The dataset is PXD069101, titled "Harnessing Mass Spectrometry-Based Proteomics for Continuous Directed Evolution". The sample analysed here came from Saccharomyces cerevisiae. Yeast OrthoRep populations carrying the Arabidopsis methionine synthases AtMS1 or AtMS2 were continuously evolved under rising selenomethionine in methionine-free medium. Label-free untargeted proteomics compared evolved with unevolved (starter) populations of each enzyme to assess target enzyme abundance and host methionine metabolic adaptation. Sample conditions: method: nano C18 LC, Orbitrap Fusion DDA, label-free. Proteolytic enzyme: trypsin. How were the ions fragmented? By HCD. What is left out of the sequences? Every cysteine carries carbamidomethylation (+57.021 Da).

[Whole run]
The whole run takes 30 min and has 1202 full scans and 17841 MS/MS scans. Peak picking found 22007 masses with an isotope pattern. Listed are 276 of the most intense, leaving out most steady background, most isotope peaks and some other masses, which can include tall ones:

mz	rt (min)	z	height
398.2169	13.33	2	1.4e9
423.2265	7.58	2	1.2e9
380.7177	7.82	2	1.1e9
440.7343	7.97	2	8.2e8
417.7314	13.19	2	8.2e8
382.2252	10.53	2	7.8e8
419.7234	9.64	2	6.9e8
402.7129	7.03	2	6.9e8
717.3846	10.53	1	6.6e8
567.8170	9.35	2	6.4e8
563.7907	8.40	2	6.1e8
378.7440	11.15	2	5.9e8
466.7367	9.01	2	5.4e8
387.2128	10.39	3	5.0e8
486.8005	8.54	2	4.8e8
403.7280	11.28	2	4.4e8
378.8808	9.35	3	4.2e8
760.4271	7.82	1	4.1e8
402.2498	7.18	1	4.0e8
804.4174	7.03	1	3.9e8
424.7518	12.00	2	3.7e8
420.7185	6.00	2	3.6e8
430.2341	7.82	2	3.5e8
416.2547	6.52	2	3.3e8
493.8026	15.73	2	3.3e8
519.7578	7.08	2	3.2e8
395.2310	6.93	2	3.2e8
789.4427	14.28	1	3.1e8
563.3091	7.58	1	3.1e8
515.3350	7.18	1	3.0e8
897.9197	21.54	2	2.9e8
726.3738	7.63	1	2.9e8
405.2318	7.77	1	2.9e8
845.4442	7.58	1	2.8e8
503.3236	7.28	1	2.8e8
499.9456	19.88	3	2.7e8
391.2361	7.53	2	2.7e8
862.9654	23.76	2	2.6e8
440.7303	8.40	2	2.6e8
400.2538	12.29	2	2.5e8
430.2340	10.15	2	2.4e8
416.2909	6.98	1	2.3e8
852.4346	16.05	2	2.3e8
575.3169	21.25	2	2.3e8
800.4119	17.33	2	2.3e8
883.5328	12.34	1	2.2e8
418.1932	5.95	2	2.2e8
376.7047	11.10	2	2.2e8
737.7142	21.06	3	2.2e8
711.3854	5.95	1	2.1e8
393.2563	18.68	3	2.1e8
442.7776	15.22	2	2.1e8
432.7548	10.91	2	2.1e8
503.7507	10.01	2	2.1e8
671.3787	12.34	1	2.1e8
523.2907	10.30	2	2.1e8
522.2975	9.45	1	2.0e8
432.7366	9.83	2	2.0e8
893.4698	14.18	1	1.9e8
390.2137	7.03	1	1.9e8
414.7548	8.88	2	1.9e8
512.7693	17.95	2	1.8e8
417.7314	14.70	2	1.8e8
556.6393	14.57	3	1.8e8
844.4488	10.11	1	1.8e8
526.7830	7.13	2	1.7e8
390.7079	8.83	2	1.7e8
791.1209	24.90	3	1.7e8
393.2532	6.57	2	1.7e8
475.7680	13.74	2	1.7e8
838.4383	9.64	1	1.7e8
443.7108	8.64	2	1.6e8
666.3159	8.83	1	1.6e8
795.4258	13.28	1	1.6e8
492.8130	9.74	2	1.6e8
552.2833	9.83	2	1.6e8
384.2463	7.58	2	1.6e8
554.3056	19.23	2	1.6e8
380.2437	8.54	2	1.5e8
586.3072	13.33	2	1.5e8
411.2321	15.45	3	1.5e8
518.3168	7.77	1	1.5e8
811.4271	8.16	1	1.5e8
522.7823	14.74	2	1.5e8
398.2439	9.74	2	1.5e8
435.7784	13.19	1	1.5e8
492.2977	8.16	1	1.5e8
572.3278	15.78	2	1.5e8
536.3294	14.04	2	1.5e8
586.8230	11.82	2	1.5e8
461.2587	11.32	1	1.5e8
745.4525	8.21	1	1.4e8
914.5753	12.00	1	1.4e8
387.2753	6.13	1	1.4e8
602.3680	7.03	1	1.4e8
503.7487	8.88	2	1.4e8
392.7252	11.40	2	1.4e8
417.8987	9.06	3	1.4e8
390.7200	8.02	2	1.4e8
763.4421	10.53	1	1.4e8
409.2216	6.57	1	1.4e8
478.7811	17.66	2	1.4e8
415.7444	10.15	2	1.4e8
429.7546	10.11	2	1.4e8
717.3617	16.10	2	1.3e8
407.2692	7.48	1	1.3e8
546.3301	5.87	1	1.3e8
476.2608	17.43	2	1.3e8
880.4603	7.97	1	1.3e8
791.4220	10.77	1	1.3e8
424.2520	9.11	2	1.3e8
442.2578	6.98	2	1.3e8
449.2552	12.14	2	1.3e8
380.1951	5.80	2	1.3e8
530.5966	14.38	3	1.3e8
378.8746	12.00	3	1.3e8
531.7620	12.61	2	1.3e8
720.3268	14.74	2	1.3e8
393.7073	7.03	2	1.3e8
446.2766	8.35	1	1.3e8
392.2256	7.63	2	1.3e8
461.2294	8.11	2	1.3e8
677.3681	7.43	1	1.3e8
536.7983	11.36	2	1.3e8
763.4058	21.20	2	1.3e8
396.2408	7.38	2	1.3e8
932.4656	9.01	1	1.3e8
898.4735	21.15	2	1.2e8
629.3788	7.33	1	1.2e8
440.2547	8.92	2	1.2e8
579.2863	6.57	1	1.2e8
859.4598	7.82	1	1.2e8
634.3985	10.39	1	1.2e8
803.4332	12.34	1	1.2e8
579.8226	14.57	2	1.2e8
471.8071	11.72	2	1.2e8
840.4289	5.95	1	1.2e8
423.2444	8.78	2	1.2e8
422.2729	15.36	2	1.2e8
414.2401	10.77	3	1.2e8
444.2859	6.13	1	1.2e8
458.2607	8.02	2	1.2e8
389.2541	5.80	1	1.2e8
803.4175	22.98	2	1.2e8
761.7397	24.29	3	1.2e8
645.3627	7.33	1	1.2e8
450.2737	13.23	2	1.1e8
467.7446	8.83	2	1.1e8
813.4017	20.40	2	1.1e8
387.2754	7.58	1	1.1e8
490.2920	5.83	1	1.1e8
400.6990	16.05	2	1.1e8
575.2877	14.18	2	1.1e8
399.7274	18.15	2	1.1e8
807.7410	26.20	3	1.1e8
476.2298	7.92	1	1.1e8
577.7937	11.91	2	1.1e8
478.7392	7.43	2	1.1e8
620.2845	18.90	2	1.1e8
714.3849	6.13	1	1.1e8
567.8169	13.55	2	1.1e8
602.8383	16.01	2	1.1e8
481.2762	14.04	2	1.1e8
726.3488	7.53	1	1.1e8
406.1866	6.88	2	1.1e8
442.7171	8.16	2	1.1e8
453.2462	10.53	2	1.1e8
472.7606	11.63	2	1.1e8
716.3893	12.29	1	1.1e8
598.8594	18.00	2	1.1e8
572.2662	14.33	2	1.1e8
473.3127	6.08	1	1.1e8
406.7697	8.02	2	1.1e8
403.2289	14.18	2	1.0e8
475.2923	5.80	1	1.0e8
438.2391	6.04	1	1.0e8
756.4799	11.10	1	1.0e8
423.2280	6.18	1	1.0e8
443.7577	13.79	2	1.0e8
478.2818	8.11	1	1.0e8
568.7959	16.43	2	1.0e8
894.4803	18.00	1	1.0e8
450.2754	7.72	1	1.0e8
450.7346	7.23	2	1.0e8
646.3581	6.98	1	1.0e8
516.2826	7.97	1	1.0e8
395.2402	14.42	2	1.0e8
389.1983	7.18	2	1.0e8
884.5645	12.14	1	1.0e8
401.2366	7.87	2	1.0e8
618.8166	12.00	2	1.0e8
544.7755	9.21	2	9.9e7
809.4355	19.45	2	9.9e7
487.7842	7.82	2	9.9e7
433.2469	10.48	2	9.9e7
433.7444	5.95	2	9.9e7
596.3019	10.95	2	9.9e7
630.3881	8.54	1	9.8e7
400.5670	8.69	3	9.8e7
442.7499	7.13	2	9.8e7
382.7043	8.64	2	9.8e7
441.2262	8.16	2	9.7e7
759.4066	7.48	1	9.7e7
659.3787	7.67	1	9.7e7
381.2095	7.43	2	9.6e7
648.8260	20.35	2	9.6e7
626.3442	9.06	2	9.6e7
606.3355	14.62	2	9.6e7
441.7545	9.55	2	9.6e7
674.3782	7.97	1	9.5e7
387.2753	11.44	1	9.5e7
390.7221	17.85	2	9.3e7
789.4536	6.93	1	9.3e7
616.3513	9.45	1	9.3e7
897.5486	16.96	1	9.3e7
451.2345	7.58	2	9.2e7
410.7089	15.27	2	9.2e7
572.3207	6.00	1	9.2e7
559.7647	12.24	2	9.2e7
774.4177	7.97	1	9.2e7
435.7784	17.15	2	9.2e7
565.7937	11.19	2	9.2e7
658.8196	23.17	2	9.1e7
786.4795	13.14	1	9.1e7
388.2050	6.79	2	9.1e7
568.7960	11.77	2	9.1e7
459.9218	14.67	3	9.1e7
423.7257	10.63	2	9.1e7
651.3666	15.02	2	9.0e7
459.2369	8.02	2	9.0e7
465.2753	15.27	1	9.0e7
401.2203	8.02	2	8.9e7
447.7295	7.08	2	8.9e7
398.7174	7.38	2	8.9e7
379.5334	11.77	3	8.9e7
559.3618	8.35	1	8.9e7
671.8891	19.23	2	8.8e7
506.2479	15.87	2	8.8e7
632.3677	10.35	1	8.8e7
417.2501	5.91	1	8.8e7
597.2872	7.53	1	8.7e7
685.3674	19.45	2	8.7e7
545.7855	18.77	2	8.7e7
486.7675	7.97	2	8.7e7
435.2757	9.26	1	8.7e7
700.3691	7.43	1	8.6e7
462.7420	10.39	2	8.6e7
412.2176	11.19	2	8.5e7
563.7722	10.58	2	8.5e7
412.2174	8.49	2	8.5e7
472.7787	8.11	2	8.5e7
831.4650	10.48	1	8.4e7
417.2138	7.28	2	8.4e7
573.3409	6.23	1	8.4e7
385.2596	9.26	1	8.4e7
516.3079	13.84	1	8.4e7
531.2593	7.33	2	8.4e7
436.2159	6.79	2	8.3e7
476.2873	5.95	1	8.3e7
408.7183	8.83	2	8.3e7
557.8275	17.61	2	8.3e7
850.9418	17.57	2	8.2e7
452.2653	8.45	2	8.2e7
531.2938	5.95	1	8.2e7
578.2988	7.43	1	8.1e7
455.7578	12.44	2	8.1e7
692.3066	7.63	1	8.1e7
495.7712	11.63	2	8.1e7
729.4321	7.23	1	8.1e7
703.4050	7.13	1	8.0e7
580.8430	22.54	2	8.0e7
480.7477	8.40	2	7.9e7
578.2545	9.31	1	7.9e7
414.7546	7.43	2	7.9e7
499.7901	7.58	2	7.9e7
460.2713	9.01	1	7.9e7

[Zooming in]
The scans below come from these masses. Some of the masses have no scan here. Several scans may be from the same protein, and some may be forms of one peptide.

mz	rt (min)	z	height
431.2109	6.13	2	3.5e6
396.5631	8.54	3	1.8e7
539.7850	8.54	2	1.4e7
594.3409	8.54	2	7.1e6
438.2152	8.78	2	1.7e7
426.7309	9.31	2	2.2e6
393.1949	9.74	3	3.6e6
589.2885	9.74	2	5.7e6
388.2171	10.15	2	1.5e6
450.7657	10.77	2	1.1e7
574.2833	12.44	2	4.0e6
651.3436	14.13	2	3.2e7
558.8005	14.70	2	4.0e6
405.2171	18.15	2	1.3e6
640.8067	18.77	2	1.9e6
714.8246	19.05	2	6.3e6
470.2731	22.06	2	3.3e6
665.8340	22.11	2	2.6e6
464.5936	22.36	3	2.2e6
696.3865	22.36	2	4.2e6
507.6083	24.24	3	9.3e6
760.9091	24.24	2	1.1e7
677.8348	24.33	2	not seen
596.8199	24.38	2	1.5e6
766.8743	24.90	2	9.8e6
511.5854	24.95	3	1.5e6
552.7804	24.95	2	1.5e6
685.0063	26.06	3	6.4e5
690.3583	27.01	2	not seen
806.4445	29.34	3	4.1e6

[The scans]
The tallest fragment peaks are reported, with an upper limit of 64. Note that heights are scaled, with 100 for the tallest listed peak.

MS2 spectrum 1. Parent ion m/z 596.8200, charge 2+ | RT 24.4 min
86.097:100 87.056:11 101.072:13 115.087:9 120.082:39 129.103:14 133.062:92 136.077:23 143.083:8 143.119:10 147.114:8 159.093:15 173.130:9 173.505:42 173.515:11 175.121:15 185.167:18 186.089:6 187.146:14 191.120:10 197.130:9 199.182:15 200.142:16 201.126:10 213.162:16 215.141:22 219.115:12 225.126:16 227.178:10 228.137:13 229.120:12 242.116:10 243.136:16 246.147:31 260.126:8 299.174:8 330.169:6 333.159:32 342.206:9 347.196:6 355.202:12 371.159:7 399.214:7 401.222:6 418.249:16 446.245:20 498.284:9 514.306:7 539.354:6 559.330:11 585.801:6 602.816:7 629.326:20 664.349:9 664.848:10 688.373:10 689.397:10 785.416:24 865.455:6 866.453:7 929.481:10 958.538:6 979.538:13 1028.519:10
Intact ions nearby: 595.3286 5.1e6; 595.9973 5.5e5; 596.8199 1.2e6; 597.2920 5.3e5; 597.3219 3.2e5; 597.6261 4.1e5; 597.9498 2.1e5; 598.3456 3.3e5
Peak assignments: 86.097 -> Imm-L/I, 133.062 -> y1, 120.082 -> Imm-F, 333.159 -> b3, 246.147 -> y2, 215.141 -> int. TL, 446.245 -> b4, 225.126 -> int. LE-18, 418.249 -> a4, 243.136 -> int. LE, 199.182 -> int. IL-28, 187.146 -> int. TL-28, 228.137 -> y2-18, 229.120 -> y2-17, 219.115 -> b2, 559.330 -> b5, 87.056 -> Imm-N, 688.373 -> b6, 929.481 -> b9-18, 242.116 -> int. SAT-18, 227.178 -> int. IL, 191.120 -> a2, 197.130 -> int. TL-18, 260.126 -> int. SAT, 299.174 -> int. ANI, 330.169 -> y3-17, 347.196 -> y3, 186.089 -> int. AN
Proposed sequence: FANILESATLN (99%)

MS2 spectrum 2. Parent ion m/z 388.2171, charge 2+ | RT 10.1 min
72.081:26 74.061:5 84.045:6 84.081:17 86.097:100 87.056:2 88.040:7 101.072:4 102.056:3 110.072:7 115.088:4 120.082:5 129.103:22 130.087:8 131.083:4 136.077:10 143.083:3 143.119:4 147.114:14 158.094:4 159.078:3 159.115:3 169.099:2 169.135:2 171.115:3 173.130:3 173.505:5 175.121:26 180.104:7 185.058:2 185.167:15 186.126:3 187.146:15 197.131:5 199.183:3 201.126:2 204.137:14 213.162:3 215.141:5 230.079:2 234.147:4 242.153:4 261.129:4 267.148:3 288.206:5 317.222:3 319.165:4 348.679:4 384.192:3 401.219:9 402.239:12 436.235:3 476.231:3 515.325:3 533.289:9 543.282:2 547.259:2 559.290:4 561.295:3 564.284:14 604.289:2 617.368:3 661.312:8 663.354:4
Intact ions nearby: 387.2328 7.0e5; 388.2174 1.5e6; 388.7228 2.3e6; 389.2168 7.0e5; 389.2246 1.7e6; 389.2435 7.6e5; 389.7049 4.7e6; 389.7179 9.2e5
Peak assignments: 86.097 -> Imm-L/I, 129.103 -> y1-18, 84.081 -> Imm-K-17, 187.146 -> a2, 204.137 -> y2, 147.114 -> y1, 130.087 -> y1-17, 88.040 -> Imm-D, 84.045 -> Imm-E-18, 215.141 -> b2, 74.061 -> a1, 197.131 -> b2-18, 319.165 -> y3, 561.295 -> y5, 102.056 -> Imm-E, 186.126 -> y2-18, 543.282 -> y5-18
Proposed sequence: TLEIDGK (98%)

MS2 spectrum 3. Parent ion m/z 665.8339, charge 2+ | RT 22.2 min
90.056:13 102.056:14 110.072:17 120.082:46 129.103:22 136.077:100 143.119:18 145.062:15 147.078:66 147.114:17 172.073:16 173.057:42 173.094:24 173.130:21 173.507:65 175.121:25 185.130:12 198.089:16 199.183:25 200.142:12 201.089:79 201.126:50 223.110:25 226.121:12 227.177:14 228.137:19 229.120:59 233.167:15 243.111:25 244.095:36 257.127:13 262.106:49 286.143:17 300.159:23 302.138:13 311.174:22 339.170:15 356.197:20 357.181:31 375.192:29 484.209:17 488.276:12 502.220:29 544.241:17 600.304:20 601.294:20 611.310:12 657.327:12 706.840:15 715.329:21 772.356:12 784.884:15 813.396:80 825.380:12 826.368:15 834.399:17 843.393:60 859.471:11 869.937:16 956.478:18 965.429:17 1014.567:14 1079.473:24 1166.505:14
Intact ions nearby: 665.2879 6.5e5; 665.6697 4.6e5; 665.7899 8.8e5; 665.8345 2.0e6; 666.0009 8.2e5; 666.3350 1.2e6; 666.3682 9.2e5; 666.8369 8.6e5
Peak assignments: 201.089 -> b2, 147.078 -> y2, 843.393 -> b9, 262.106 -> y3, 244.095 -> y3-18, 357.181 -> y4-18, 375.192 -> y4, 502.220 -> b5, 243.111 -> int. GNA, 173.094 -> a2, 300.159 -> b3, 601.294 -> b6, 356.197 -> int. GNAI, 956.478 -> b10, 484.209 -> b5-18, 286.143 -> int. LDG, 826.368 -> b9-17, 102.056 -> Imm-E, 302.138 -> int. VSD, 90.056 -> y1, 488.276 -> y5, 657.327 -> p-17^2+, 772.356 -> b8, 825.380 -> b9-18
Proposed sequence: AEVSDVGNAILDGA (99%)

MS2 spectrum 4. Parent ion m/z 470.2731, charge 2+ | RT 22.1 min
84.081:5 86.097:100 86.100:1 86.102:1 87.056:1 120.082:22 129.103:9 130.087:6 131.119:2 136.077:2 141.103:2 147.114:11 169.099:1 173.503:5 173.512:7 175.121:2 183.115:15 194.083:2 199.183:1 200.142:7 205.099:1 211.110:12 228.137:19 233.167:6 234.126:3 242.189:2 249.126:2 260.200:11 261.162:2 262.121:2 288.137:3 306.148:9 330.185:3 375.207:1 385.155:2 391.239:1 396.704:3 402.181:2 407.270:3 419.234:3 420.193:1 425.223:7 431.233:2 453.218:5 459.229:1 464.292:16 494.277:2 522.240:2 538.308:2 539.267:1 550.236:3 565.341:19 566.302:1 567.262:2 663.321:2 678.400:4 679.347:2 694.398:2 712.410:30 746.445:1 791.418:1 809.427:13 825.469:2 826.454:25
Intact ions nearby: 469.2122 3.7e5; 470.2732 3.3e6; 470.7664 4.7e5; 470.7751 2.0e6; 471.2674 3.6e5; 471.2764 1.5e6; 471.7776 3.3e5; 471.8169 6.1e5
Peak assignments: 86.097 -> Imm-L/I, 712.410 -> y6, 826.454 -> y7, 120.082 -> Imm-F, 565.341 -> y5, 228.137 -> b2, 464.292 -> y4, 809.427 -> y7-17, 211.110 -> b2-17, 147.114 -> y1, 260.200 -> y2, 306.148 -> int. FTG, 129.103 -> y1-18, 200.142 -> a2, 233.167 -> int. FI-28, 130.087 -> y1-17, 453.218 -> int. FTGF, 84.081 -> Imm-K-17, 407.270 -> y3, 234.126 -> int. NF-28, 288.137 -> int. FTG-18, 419.234 -> int. TGFI, 261.162 -> int. FI, 249.126 -> int. FT, 694.398 -> y6-18, 262.121 -> int. NF, 242.189 -> y2-18, 663.321 -> b6-17, 375.207 -> b3, 87.056 -> Imm-N, 420.193 -> int. NFTG, 459.229 -> b4-17, 205.099 -> int. GF
Proposed sequence: LNFTGFIK (99%)

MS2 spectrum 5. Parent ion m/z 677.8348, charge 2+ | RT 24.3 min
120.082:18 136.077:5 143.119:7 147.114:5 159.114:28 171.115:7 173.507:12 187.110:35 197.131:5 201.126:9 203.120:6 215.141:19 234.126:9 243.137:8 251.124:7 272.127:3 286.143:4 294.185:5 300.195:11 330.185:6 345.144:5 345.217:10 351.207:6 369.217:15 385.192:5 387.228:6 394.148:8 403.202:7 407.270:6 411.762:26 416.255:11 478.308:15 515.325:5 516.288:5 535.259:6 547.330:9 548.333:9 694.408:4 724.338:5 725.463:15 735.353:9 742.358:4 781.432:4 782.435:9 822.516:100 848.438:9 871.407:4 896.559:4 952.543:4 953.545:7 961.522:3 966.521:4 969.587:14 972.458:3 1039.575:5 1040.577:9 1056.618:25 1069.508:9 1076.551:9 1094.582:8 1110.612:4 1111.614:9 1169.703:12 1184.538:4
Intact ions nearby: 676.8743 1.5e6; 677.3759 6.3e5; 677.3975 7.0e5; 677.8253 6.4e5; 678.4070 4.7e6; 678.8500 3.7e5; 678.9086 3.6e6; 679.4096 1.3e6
Peak assignments: 120.082 -> Imm-F, 848.438 -> y7, 735.353 -> y6, 1076.551 -> y9, 394.148 -> b3, 251.124 -> a2, 961.522 -> y8
Proposed sequence: FMDLLSNEMVR (90%)

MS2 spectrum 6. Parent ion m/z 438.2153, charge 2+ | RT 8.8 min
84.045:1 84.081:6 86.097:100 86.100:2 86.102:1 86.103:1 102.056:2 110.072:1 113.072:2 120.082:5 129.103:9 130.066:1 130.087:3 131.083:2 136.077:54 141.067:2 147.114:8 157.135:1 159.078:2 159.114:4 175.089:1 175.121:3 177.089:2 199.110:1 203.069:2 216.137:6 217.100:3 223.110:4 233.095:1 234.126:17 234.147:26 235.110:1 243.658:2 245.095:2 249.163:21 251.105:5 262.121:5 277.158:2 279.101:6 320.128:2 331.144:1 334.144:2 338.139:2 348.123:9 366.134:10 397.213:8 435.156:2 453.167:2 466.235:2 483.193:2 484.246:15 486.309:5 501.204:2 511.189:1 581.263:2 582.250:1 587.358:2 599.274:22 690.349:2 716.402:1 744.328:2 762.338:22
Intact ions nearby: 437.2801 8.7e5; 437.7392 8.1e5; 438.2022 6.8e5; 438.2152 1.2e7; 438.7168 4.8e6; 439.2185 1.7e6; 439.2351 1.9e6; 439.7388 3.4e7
Peak assignments: 86.097 -> Imm-L/I, 136.077 -> Imm-Y, 234.147 -> y2, 599.274 -> y5, 762.338 -> y6, 249.163 -> a2, 484.246 -> y4, 366.134 -> int. YDS, 348.123 -> int. YDS-18, 129.103 -> y1-18, 397.213 -> y3, 147.114 -> y1, 279.101 -> int. YD, 216.137 -> y2-18, 84.081 -> Imm-K-17, 251.105 -> int. SY, 223.110 -> int. SY-28, 130.087 -> y1-17, 338.139 -> int. SYS, 581.263 -> y5-18, 744.328 -> y6-18, 203.069 -> int. DS, 453.167 -> int. DSYS, 277.158 -> b2, 320.128 -> int. SYS-18, 466.235 -> y4-18, 582.250 -> y5-17, 233.095 -> int. SY-18
Proposed sequence: IYDSYSK (99%)

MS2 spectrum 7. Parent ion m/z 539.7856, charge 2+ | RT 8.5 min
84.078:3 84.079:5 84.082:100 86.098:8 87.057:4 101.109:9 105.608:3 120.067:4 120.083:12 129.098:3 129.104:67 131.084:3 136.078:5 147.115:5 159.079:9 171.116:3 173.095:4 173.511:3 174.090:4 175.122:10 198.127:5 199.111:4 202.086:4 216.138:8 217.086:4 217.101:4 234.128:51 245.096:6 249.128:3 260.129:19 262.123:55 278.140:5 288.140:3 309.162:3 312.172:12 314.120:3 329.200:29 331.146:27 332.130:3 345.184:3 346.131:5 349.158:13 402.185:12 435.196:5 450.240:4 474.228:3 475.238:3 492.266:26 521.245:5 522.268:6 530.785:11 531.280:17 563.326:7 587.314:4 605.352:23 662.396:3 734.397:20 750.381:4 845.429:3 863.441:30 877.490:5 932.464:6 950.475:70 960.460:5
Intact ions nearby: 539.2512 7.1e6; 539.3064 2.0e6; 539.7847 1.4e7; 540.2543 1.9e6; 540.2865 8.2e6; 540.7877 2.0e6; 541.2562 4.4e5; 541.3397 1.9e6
Peak assignments: 84.082 -> Imm-K-17, 950.475 -> y8, 863.441 -> y7, 329.200 -> y3, 492.266 -> y4, 605.352 -> y5, 734.397 -> y6, 531.280 -> p-17^2+, 312.172 -> y3-17, 530.785 -> p-18^2+, 175.122 -> y1, 101.109 -> a1, 216.138 -> b2, 86.098 -> Imm-L/I, 932.464 -> y8-18, 198.127 -> b2-18, 136.078 -> Imm-Y, 346.131 -> int. SEE, 750.381 -> b6, 587.314 -> b5, 199.111 -> b2-17, 345.184 -> b3, 845.429 -> y7-18, 474.228 -> b4, 475.238 -> y4-17
Proposed sequence: KSEELYPGR (99%)

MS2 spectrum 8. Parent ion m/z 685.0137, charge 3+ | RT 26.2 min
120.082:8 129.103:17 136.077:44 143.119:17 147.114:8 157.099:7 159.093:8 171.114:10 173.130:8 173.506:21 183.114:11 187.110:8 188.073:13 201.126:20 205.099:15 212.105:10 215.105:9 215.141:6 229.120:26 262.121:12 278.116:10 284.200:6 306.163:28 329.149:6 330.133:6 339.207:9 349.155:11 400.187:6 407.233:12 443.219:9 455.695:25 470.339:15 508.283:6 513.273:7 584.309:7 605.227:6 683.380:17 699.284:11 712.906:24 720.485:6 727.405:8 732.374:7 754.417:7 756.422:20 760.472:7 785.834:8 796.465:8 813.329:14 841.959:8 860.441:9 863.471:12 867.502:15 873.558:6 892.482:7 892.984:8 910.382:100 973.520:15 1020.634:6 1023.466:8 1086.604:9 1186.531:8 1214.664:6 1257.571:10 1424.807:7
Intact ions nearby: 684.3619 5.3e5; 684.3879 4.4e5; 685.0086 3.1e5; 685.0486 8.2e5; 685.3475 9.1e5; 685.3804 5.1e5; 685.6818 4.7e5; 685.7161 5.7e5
Peak assignments: 910.382 -> y7, 136.077 -> Imm-Y, 306.163 -> y2, 455.695 -> y7^2+, 143.119 -> a2, 683.380 -> b7, 867.502 -> b9, 813.329 -> y6, 699.284 -> y5, 1257.571 -> y10, 171.114 -> b2, 1023.466 -> y8, 796.465 -> b8, 1186.531 -> y9, 329.149 -> int. AEQ, 605.227 -> int. PNYDD, 284.200 -> b3, 400.187 -> int. AEQA
Proposed sequence: AVIAEQAIAYLPNYDDMR (99%)

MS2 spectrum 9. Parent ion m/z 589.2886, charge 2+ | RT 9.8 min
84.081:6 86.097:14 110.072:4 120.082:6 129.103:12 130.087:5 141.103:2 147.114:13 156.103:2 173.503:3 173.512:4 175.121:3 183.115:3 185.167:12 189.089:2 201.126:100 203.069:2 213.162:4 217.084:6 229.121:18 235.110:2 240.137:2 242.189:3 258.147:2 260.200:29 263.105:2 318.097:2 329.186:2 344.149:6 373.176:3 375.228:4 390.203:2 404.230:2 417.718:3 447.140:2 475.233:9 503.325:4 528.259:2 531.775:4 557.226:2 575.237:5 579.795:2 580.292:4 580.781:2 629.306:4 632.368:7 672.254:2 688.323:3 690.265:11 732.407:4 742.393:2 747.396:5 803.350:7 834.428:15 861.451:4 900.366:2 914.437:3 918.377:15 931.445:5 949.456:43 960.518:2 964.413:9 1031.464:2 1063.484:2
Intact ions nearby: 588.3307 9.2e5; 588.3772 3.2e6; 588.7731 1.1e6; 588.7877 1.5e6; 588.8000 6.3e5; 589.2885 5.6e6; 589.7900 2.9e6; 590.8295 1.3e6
Peak assignments: 201.126 -> a2, 949.456 -> y8, 260.200 -> y2, 229.121 -> b2, 918.377 -> b8, 834.428 -> y7, 86.097 -> Imm-L/I, 147.114 -> y1, 129.103 -> y1-18, 475.233 -> y8^2+, 803.350 -> b7, 632.368 -> y5, 84.081 -> Imm-K-17, 344.149 -> b3, 130.087 -> y1-17, 747.396 -> y6, 931.445 -> y8-18, 531.775 -> y9^2+, 503.325 -> y4, 375.228 -> y3, 417.718 -> y7^2+, 373.176 -> int. DEK, 242.189 -> y2-18, 447.140 -> int. DSDE, 258.147 -> int. EK, 240.137 -> int. EK-18, 318.097 -> int. DSD, 1031.464 -> b9, 580.781 -> p-17^2+, 900.366 -> b8-18, 203.069 -> int. DS
Proposed sequence: DIDSDEKDLK (99%)

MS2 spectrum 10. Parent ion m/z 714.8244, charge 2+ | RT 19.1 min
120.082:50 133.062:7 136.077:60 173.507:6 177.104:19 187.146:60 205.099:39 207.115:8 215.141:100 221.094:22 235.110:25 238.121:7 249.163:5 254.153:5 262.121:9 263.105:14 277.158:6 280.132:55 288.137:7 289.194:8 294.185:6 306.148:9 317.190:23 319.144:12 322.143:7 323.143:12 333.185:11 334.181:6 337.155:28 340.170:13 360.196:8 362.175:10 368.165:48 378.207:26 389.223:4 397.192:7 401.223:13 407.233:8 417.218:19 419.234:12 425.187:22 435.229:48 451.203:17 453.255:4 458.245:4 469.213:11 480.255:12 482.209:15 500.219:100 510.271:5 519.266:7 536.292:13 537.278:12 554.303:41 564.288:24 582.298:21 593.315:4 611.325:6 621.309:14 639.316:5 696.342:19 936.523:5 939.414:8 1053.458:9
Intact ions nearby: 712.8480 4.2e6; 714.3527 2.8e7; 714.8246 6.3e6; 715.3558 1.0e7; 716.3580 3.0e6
Peak assignments: 120.082 -> Imm-F, 235.110 -> a2, 263.105 -> b2, 1053.458 -> y9, 939.414 -> y8, 277.158 -> y2-17, 294.185 -> y2
Proposed sequence: DFLNGQDETDFK (90%)

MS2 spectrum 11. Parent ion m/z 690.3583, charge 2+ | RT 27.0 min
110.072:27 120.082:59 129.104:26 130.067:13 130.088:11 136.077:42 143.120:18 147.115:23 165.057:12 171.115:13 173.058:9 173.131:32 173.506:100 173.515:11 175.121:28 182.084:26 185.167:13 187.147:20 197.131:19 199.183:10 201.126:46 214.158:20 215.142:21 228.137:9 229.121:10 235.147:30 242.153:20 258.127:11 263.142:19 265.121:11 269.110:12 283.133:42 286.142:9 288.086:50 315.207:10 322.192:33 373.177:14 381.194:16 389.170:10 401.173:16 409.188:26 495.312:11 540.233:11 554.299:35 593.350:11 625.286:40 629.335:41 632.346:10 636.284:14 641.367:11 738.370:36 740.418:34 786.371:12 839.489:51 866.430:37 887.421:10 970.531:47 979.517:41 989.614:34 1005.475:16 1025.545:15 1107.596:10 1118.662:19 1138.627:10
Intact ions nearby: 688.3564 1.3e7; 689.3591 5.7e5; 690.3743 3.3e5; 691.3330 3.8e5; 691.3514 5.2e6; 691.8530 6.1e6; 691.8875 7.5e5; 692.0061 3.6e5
Peak assignments: nothing assigned
Proposed sequence: no reliable match

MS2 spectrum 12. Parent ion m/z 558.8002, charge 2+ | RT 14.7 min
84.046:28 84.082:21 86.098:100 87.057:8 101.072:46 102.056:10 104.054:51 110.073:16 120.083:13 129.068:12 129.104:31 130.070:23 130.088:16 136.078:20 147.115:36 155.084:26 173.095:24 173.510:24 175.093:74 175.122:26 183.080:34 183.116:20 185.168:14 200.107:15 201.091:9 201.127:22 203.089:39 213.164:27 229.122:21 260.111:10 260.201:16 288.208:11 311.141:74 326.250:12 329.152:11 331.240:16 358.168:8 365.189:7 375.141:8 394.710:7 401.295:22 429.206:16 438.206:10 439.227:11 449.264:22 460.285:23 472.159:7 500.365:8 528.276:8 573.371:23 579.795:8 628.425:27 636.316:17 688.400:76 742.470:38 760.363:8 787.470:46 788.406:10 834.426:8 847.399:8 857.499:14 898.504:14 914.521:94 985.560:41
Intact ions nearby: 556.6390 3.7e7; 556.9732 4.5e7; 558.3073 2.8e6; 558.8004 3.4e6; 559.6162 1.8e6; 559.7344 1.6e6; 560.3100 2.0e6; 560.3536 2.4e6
Peak assignments: 86.098 -> Imm-L/I, 914.521 -> y9, 175.093 -> a2, 104.054 -> Imm-M, 985.560 -> y10, 203.089 -> b2, 742.470 -> y7, 628.425 -> y6, 175.122 -> y1, 401.295 -> y3, 857.499 -> y8, 326.250 -> int. VLL, 288.208 -> y2, 260.111 -> b3, 500.365 -> y4, 375.141 -> b4, 87.057 -> Imm-N, 472.159 -> b5-17
Proposed sequence: MAGDNAGVLLR (99%)

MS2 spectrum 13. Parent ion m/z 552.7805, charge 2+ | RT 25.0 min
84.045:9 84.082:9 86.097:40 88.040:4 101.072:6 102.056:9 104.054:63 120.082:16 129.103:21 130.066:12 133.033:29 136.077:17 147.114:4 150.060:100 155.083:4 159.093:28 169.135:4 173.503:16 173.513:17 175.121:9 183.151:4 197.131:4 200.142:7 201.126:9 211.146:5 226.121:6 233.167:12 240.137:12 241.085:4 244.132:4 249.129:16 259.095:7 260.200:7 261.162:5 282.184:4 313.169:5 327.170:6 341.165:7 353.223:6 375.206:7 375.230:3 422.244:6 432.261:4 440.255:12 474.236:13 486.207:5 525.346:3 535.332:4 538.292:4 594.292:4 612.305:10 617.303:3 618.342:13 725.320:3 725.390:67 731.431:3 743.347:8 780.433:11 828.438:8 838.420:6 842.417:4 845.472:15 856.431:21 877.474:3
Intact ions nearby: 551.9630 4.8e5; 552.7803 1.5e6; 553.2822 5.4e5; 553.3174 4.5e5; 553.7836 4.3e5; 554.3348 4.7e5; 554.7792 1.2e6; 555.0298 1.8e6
Peak assignments: 150.060 -> y1, 725.390 -> b8, 104.054 -> Imm-M, 86.097 -> Imm-L/I, 856.431 -> b9, 249.129 -> y2, 240.137 -> int. PAA, 440.255 -> b5, 201.126 -> int. SL, 828.438 -> a9, 353.223 -> b4, 422.244 -> b5-18, 327.170 -> int. PAAS, 838.420 -> b9-18, 211.146 -> b2, 183.151 -> a2, 535.332 -> b6-18, 88.040 -> Imm-D, 282.184 -> b3
Proposed sequence: LPAASLGDMVM (99%)

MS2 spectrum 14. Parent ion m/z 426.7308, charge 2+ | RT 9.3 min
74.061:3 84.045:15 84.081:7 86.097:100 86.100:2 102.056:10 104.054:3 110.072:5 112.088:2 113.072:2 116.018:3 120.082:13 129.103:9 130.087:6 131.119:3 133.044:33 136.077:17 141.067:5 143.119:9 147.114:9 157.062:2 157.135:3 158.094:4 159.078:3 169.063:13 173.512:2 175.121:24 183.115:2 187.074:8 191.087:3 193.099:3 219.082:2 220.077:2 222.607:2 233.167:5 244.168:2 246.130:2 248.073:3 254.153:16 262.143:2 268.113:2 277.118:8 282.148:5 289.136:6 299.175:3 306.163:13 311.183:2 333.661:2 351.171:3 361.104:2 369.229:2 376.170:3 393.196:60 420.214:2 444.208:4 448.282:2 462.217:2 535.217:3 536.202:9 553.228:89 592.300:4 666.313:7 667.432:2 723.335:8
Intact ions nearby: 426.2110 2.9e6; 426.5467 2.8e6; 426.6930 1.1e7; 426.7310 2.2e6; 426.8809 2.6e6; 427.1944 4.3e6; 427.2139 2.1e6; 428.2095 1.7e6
Peak assignments: 86.097 -> Imm-L/I, 120.082 -> Imm-F, 129.103 -> y1-18, 147.114 -> y1, 84.081 -> Imm-K-17, 130.087 -> y1-17, 233.167 -> a2, 592.300 -> y6, 74.061 -> Imm-T, 262.143 -> y2, 246.130 -> y5^2+, 420.214 -> y4
Proposed sequence: FLTASADK (99%)
Likely also present: EGICSMR, charge 2, m/z 426.69; its peaks: 175.121 -> y1, 187.074 -> b2, 306.163 -> y2, 393.196 -> y3, 553.228 -> y4, 666.313 -> y5, 723.335 -> y6

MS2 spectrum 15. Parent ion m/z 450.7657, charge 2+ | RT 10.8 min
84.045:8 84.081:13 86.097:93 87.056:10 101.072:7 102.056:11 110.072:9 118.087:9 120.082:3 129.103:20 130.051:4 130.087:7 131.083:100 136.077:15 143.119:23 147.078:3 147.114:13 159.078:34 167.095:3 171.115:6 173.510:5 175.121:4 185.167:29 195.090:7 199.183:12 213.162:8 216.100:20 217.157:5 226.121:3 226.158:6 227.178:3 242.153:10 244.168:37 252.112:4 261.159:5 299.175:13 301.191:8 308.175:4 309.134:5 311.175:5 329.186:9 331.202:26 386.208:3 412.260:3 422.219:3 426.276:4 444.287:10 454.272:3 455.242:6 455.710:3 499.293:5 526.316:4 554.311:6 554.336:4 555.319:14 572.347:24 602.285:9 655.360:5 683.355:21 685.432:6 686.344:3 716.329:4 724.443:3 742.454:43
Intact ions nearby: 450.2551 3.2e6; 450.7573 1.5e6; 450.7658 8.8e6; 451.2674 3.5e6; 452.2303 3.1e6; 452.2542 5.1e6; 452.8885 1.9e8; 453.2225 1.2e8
Peak assignments: 86.097 -> Imm-L/I, 244.168 -> y2, 572.347 -> y5, 143.119 -> a2, 129.103 -> y1-18, 216.100 -> int. GSA, 555.319 -> y5-17, 84.081 -> Imm-K-17, 147.114 -> y1, 299.175 -> int. ALN, 87.056 -> Imm-N, 329.186 -> b4, 301.191 -> a4, 130.087 -> y1-17, 171.115 -> b2, 226.158 -> y2-18, 311.175 -> b4-18, 554.336 -> y5-18, 386.208 -> int. SALN
Proposed sequence: IGSALNTPK (60%)

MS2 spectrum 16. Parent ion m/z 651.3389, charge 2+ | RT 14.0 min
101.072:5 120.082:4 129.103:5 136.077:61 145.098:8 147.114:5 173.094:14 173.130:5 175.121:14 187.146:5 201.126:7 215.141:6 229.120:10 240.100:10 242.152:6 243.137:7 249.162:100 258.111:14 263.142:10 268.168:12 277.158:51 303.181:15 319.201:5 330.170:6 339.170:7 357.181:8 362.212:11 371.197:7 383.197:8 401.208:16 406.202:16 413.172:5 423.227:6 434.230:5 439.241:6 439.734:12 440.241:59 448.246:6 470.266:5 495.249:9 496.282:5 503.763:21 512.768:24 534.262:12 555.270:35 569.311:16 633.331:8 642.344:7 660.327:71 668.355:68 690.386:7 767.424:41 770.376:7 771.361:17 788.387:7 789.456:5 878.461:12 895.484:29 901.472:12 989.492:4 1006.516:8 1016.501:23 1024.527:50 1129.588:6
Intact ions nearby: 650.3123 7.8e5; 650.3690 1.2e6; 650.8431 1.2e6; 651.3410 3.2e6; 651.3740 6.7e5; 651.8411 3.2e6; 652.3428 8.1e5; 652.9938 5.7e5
Peak assignments: 660.327 -> y6, 1016.501 -> y9, 771.361 -> y7-17, 401.208 -> b4, 173.094 -> b2, 901.472 -> y8, 268.168 -> b3-18, 357.181 -> int. DLQ, 383.197 -> b4-18, 145.098 -> a2, 788.387 -> y7, 770.376 -> y7-18, 330.170 -> int. TID, 1129.588 -> y10, 147.114 -> y1, 129.103 -> y1-18, 101.072 -> Imm-Q, 319.201 -> y3, 470.266 -> int. IDLQ, 413.172 -> int. PEDA, 434.230 -> y4, 496.282 -> b5-18
Proposed sequence: ATIDLQPEDATK (99%)

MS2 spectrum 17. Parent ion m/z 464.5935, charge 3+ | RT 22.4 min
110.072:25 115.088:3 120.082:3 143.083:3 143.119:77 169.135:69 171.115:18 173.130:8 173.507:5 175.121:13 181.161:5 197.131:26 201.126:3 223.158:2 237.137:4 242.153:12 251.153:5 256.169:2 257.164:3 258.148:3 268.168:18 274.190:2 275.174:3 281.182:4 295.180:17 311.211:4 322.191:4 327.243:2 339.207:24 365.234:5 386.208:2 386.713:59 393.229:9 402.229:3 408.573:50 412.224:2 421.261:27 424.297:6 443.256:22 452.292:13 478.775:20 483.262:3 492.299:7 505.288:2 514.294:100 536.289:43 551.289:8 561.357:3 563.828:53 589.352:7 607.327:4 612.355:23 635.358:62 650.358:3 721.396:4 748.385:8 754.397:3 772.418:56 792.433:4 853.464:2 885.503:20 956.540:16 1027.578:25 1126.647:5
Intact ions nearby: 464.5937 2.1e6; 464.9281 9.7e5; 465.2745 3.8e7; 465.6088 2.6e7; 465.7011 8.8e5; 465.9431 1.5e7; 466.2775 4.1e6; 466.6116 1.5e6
Peak assignments: 173.130 -> a2, 551.289 -> y4, 792.433 -> y7, 721.396 -> y6, 257.164 -> y2-18, 483.262 -> b6-18, 650.358 -> y5, 258.148 -> y2-17, 120.082 -> Imm-F, 275.174 -> y2, 201.126 -> b2, 412.224 -> b5-18, 386.208 -> y3-18
Proposed sequence: TVAASAVAAVFEQK (90%)

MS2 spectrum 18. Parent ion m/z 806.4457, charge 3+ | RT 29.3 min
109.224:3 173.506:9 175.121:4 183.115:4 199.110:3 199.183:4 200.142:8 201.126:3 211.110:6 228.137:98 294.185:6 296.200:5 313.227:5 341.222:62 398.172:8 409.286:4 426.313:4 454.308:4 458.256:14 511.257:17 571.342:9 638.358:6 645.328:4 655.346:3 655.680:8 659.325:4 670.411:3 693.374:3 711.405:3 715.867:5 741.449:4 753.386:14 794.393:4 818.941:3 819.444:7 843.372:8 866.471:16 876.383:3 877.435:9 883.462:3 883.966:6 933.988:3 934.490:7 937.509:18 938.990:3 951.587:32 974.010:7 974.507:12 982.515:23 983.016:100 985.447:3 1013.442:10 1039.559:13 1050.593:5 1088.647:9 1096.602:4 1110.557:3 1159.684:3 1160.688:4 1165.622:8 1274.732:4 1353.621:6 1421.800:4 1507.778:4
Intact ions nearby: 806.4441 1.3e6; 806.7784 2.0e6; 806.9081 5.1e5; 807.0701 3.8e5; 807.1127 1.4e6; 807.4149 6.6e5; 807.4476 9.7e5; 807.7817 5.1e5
Peak assignments: 228.137 -> b2, 341.222 -> b3, 951.587 -> y8, 982.515 -> y17^2+, 458.256 -> y3, 974.507 -> y17-17^2+ isotope, 571.342 -> y4, 1088.647 -> y9, 200.142 -> a2, 974.010 -> y17-17^2+, 211.110 -> b2-17, 313.227 -> a3, 1160.688 -> y10 isotope, 175.121 -> y1, 454.308 -> b4, 426.313 -> a4, 741.449 -> y6, 818.941 -> y14^2+, 1159.684 -> y10, 199.110 -> int. PT, 670.411 -> y5, 933.988 -> y16^2+, 883.462 -> y15^2+
Proposed sequence: LNILPTESEFNAHPLAVLPWR (99%)

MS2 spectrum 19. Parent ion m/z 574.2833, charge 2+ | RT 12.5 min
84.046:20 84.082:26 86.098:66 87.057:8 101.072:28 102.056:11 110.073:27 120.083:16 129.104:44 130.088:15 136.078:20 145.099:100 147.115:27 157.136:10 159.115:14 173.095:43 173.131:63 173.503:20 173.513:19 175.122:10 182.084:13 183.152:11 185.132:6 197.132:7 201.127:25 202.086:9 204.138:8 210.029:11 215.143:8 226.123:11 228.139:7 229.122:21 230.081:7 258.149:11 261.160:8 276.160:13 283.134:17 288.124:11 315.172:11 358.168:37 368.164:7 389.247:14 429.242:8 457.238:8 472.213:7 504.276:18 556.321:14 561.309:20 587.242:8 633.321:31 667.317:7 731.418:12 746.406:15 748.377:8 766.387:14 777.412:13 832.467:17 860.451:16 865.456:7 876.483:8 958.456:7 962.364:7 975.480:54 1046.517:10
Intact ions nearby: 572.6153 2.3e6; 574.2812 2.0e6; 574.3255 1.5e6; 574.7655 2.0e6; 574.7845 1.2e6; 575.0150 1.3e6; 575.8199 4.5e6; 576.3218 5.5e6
Peak assignments: 145.099 -> a2, 86.098 -> Imm-L/I, 975.480 -> y8, 129.104 -> y1-18, 173.095 -> b2, 358.168 -> int. LED, 633.321 -> y5, 147.115 -> y1, 84.082 -> Imm-K-17, 84.046 -> Imm-E-18, 504.276 -> y4, 860.451 -> y7, 746.406 -> y6, 130.088 -> y1-17, 389.247 -> y3, 276.160 -> y2, 102.056 -> Imm-E, 288.124 -> b3, 258.149 -> y2-18, 1046.517 -> y9, 87.057 -> Imm-N, 472.213 -> int. DNLE, 958.456 -> y8-17
Proposed sequence: TADNLEDIEK (99%)

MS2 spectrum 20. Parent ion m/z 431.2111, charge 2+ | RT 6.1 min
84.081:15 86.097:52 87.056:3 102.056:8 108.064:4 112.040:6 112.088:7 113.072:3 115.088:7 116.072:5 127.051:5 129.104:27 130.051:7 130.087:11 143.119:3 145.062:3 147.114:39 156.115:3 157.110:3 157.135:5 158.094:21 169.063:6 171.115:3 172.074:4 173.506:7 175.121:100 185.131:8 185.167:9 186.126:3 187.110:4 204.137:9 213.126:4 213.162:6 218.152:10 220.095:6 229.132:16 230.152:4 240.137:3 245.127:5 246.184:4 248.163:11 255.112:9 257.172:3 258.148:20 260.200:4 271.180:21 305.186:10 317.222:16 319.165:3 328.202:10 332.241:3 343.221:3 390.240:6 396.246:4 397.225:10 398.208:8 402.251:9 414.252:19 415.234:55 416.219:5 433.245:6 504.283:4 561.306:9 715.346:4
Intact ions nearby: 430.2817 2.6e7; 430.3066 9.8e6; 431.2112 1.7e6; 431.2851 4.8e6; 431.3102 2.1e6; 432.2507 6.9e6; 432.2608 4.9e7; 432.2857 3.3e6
Peak assignments: 415.234 -> y4-18, 147.114 -> y1, 129.104 -> y1-18, 84.081 -> Imm-K-17, 130.087 -> y1-17, 248.163 -> y2, 305.186 -> y3, 561.306 -> y6, 102.056 -> a1, 130.051 -> b1, 433.245 -> y4, 169.063 -> b2-18, 416.219 -> y4-17, 230.152 -> y2-18, 715.346 -> y8-17, 504.283 -> y5, 87.056 -> Imm-N
Proposed sequence: (ac)-SGNGAQGTK (99%)

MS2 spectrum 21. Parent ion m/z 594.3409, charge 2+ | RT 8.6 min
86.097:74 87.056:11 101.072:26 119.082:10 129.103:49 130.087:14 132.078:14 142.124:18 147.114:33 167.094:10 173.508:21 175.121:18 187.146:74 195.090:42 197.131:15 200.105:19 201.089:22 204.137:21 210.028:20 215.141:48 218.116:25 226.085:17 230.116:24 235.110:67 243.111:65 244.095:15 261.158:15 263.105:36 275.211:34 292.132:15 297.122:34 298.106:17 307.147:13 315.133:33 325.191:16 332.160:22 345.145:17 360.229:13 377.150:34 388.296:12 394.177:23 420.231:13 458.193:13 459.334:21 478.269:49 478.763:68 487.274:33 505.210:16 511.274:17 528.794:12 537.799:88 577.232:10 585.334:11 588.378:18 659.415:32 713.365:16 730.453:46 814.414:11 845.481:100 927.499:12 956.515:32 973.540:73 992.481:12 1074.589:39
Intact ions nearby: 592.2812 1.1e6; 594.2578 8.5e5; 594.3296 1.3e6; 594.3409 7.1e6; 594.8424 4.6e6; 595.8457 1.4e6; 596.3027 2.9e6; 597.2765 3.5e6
Peak assignments: 845.481 -> y8, 537.799 -> y10^2+, 187.146 -> a2, 86.097 -> Imm-L/I, 973.540 -> y9, 478.763 -> y9-17^2+, 129.103 -> y1-18, 478.269 -> y9-18^2+, 215.141 -> b2, 730.453 -> y7, 1074.589 -> y10, 275.211 -> y2, 315.133 -> int. QDA, 487.274 -> y9^2+, 147.114 -> y1, 956.515 -> y9-17, 659.415 -> y6, 101.072 -> Imm-Q, 230.116 -> int. TQ, 201.089 -> int. AE, 459.334 -> y4, 588.378 -> y5, 345.145 -> int. TQD, 325.191 -> b3-18, 244.095 -> int. QD, 197.131 -> b2-18, 130.087 -> y1-17, 388.296 -> y3, 528.794 -> y10-18^2+, 585.334 -> p-18^2+
Proposed sequence: ITQDAAEAIKK (99%)

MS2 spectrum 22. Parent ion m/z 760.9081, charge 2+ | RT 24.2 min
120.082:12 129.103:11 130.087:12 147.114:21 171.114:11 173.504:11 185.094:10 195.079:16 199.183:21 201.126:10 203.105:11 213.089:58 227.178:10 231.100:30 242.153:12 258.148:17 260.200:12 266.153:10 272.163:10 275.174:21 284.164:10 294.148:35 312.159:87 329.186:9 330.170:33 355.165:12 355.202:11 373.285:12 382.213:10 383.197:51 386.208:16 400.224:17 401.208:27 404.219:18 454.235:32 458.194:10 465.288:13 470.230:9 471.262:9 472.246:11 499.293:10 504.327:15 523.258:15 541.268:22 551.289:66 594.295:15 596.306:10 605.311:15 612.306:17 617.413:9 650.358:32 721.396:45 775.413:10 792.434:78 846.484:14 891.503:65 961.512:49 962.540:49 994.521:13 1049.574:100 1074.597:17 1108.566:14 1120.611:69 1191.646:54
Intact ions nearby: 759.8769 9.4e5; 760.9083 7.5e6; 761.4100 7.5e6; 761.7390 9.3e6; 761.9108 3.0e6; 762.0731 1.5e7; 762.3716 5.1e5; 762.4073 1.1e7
Against scan 17, the neutral mass is about 129.04 Da heavier. Shared peaks include scan 17's y2, y4, y5, y6 and y7. Moved by the same mass: scan 17's b2 to 330.170 (b3 here).
Peak assignments: 1049.574 -> y10, 312.159 -> b3-18, 792.434 -> y7, 1120.611 -> y11, 551.289 -> y4, 891.503 -> y8, 213.089 -> b2-18, 1191.646 -> y12, 383.197 -> b4-18, 962.540 -> y9, 721.396 -> y6, 330.170 -> b3, 454.235 -> b5-18, 650.358 -> y5, 231.100 -> b2, 401.208 -> b4, 541.268 -> b6-18, 275.174 -> y2, 147.114 -> y1, 404.219 -> y3, 612.306 -> b7-18, 258.148 -> y2-17, 386.208 -> y3-18, 130.087 -> y1-17, 120.082 -> Imm-F, 242.153 -> int. VAA, 203.105 -> a2, 171.114 -> int. VA, 129.103 -> y1-18, 472.246 -> b5, 272.163 -> int. TVA, 775.413 -> y7-17, 201.126 -> int. TV, 329.186 -> int. VAAS
Proposed sequence: ETVAASAVAAVFEQK (99%)

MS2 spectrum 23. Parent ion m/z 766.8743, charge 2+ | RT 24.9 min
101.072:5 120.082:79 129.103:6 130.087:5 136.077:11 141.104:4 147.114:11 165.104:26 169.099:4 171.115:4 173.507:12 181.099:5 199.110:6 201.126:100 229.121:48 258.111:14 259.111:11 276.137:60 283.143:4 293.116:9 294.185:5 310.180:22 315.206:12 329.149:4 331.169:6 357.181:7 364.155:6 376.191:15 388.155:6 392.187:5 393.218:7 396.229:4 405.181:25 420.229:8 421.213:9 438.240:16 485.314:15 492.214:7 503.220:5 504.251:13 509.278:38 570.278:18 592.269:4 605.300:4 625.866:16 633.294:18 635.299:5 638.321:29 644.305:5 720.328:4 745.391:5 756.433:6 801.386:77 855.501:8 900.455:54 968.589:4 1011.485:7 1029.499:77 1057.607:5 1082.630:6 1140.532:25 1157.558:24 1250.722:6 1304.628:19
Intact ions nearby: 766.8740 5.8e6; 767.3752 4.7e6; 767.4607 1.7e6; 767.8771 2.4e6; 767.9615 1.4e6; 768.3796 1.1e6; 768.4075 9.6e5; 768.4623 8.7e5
Peak assignments: 201.126 -> a2, 120.082 -> Imm-F, 1029.499 -> y8, 801.386 -> y6, 276.137 -> int. FQ, 900.455 -> y7, 229.121 -> b2, 509.278 -> y4, 638.321 -> y5, 405.181 -> int. FQE, 1140.532 -> y9-17, 1157.558 -> y9, 310.180 -> y2, 1304.628 -> y10, 633.294 -> b5, 570.278 -> y9-18^2+, 438.240 -> y3, 376.191 -> b3, 258.111 -> int. QE, 504.251 -> b4, 136.077 -> Imm-Y, 147.114 -> y1, 293.116 -> int. YE, 421.213 -> y3-17, 420.229 -> y3-18, 1011.485 -> y8-18, 492.214 -> int. YEAQ, 357.181 -> int. QEV, 364.155 -> int. YEA, 129.103 -> y1-18, 130.087 -> y1-17, 392.187 -> y6-18^2+, 101.072 -> Imm-Q, 644.305 -> y10-17^2+, 329.149 -> int. EAQ, 605.300 -> a5
Proposed sequence: DIFQEVYEAQYK (99%)

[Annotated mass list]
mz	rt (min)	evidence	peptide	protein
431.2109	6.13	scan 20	(ac)-SGNGAQGTK	RPL23A
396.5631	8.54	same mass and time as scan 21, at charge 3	ITQDAAEAIKK	IDP1
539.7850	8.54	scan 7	KSEELYPGR	CDC19
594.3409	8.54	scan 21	ITQDAAEAIKK	IDP1
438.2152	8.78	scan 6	IYDSYSK	DED81
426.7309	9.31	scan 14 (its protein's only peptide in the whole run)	FLTASADK	DOA1 (rests on one peptide)
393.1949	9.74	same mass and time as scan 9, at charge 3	DIDSDEKDLK	ADE17
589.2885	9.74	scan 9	DIDSDEKDLK	ADE17
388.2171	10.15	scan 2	TLEIDGK	YPT31
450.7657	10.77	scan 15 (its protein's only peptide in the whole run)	IGSALNTPK (uncertain)	NOT3, if the peptide is right (rests on one peptide)
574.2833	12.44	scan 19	TADNLEDIEK	YPL225W
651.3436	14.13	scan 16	ATIDLQPEDATK	SFM1
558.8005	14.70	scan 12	MAGDNAGVLLR	TUF1
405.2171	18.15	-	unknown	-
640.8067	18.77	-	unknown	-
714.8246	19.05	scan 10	DFLNGQDETDFK	HSP31
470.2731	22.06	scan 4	LNFTGFIK	VTC3
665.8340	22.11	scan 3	AEVSDVGNAILDGA	CDC19
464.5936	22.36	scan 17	TVAASAVAAVFEQK	CDC19
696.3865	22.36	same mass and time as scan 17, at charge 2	TVAASAVAAVFEQK	CDC19
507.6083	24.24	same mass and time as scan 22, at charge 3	ETVAASAVAAVFEQK	CDC19
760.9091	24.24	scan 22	ETVAASAVAAVFEQK	CDC19
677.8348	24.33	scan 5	FMDLLSNEMVR	SPT16
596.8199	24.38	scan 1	FANILESATLN	IDP1
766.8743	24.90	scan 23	DIFQEVYEAQYK	IDP1
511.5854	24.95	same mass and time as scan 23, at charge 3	DIFQEVYEAQYK	IDP1
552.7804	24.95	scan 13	LPAASLGDMVM	RPL23A
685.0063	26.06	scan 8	AVIAEQAIAYLPNYDDMR	CDC19
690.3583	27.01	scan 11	unknown	-
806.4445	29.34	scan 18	LNILPTESEFNAHPLAVLPWR	MET13

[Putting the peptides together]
- Scans 1, 21 and 23: 3 peptides of Isocitrate dehydrogenase [NADP], mitochondrial (IDP1, P21954). These scans cover residues 72-82, 242-253 and 372-382 of its 428 residues.
- Scans 3, 7, 8, 17 and 22: 5 peptides of Pyruvate kinase 1 (CDC19, P00549). These scans cover residues 69-77, 313-326, 352-369 and 380-394 of its 500 residues.
- Scans 13 and 20: 2 peptides of Large ribosomal subunit protein uL14A (RPL23A, P0CX41). These scans cover residues 2-10 and 49-59 of its 137 residues.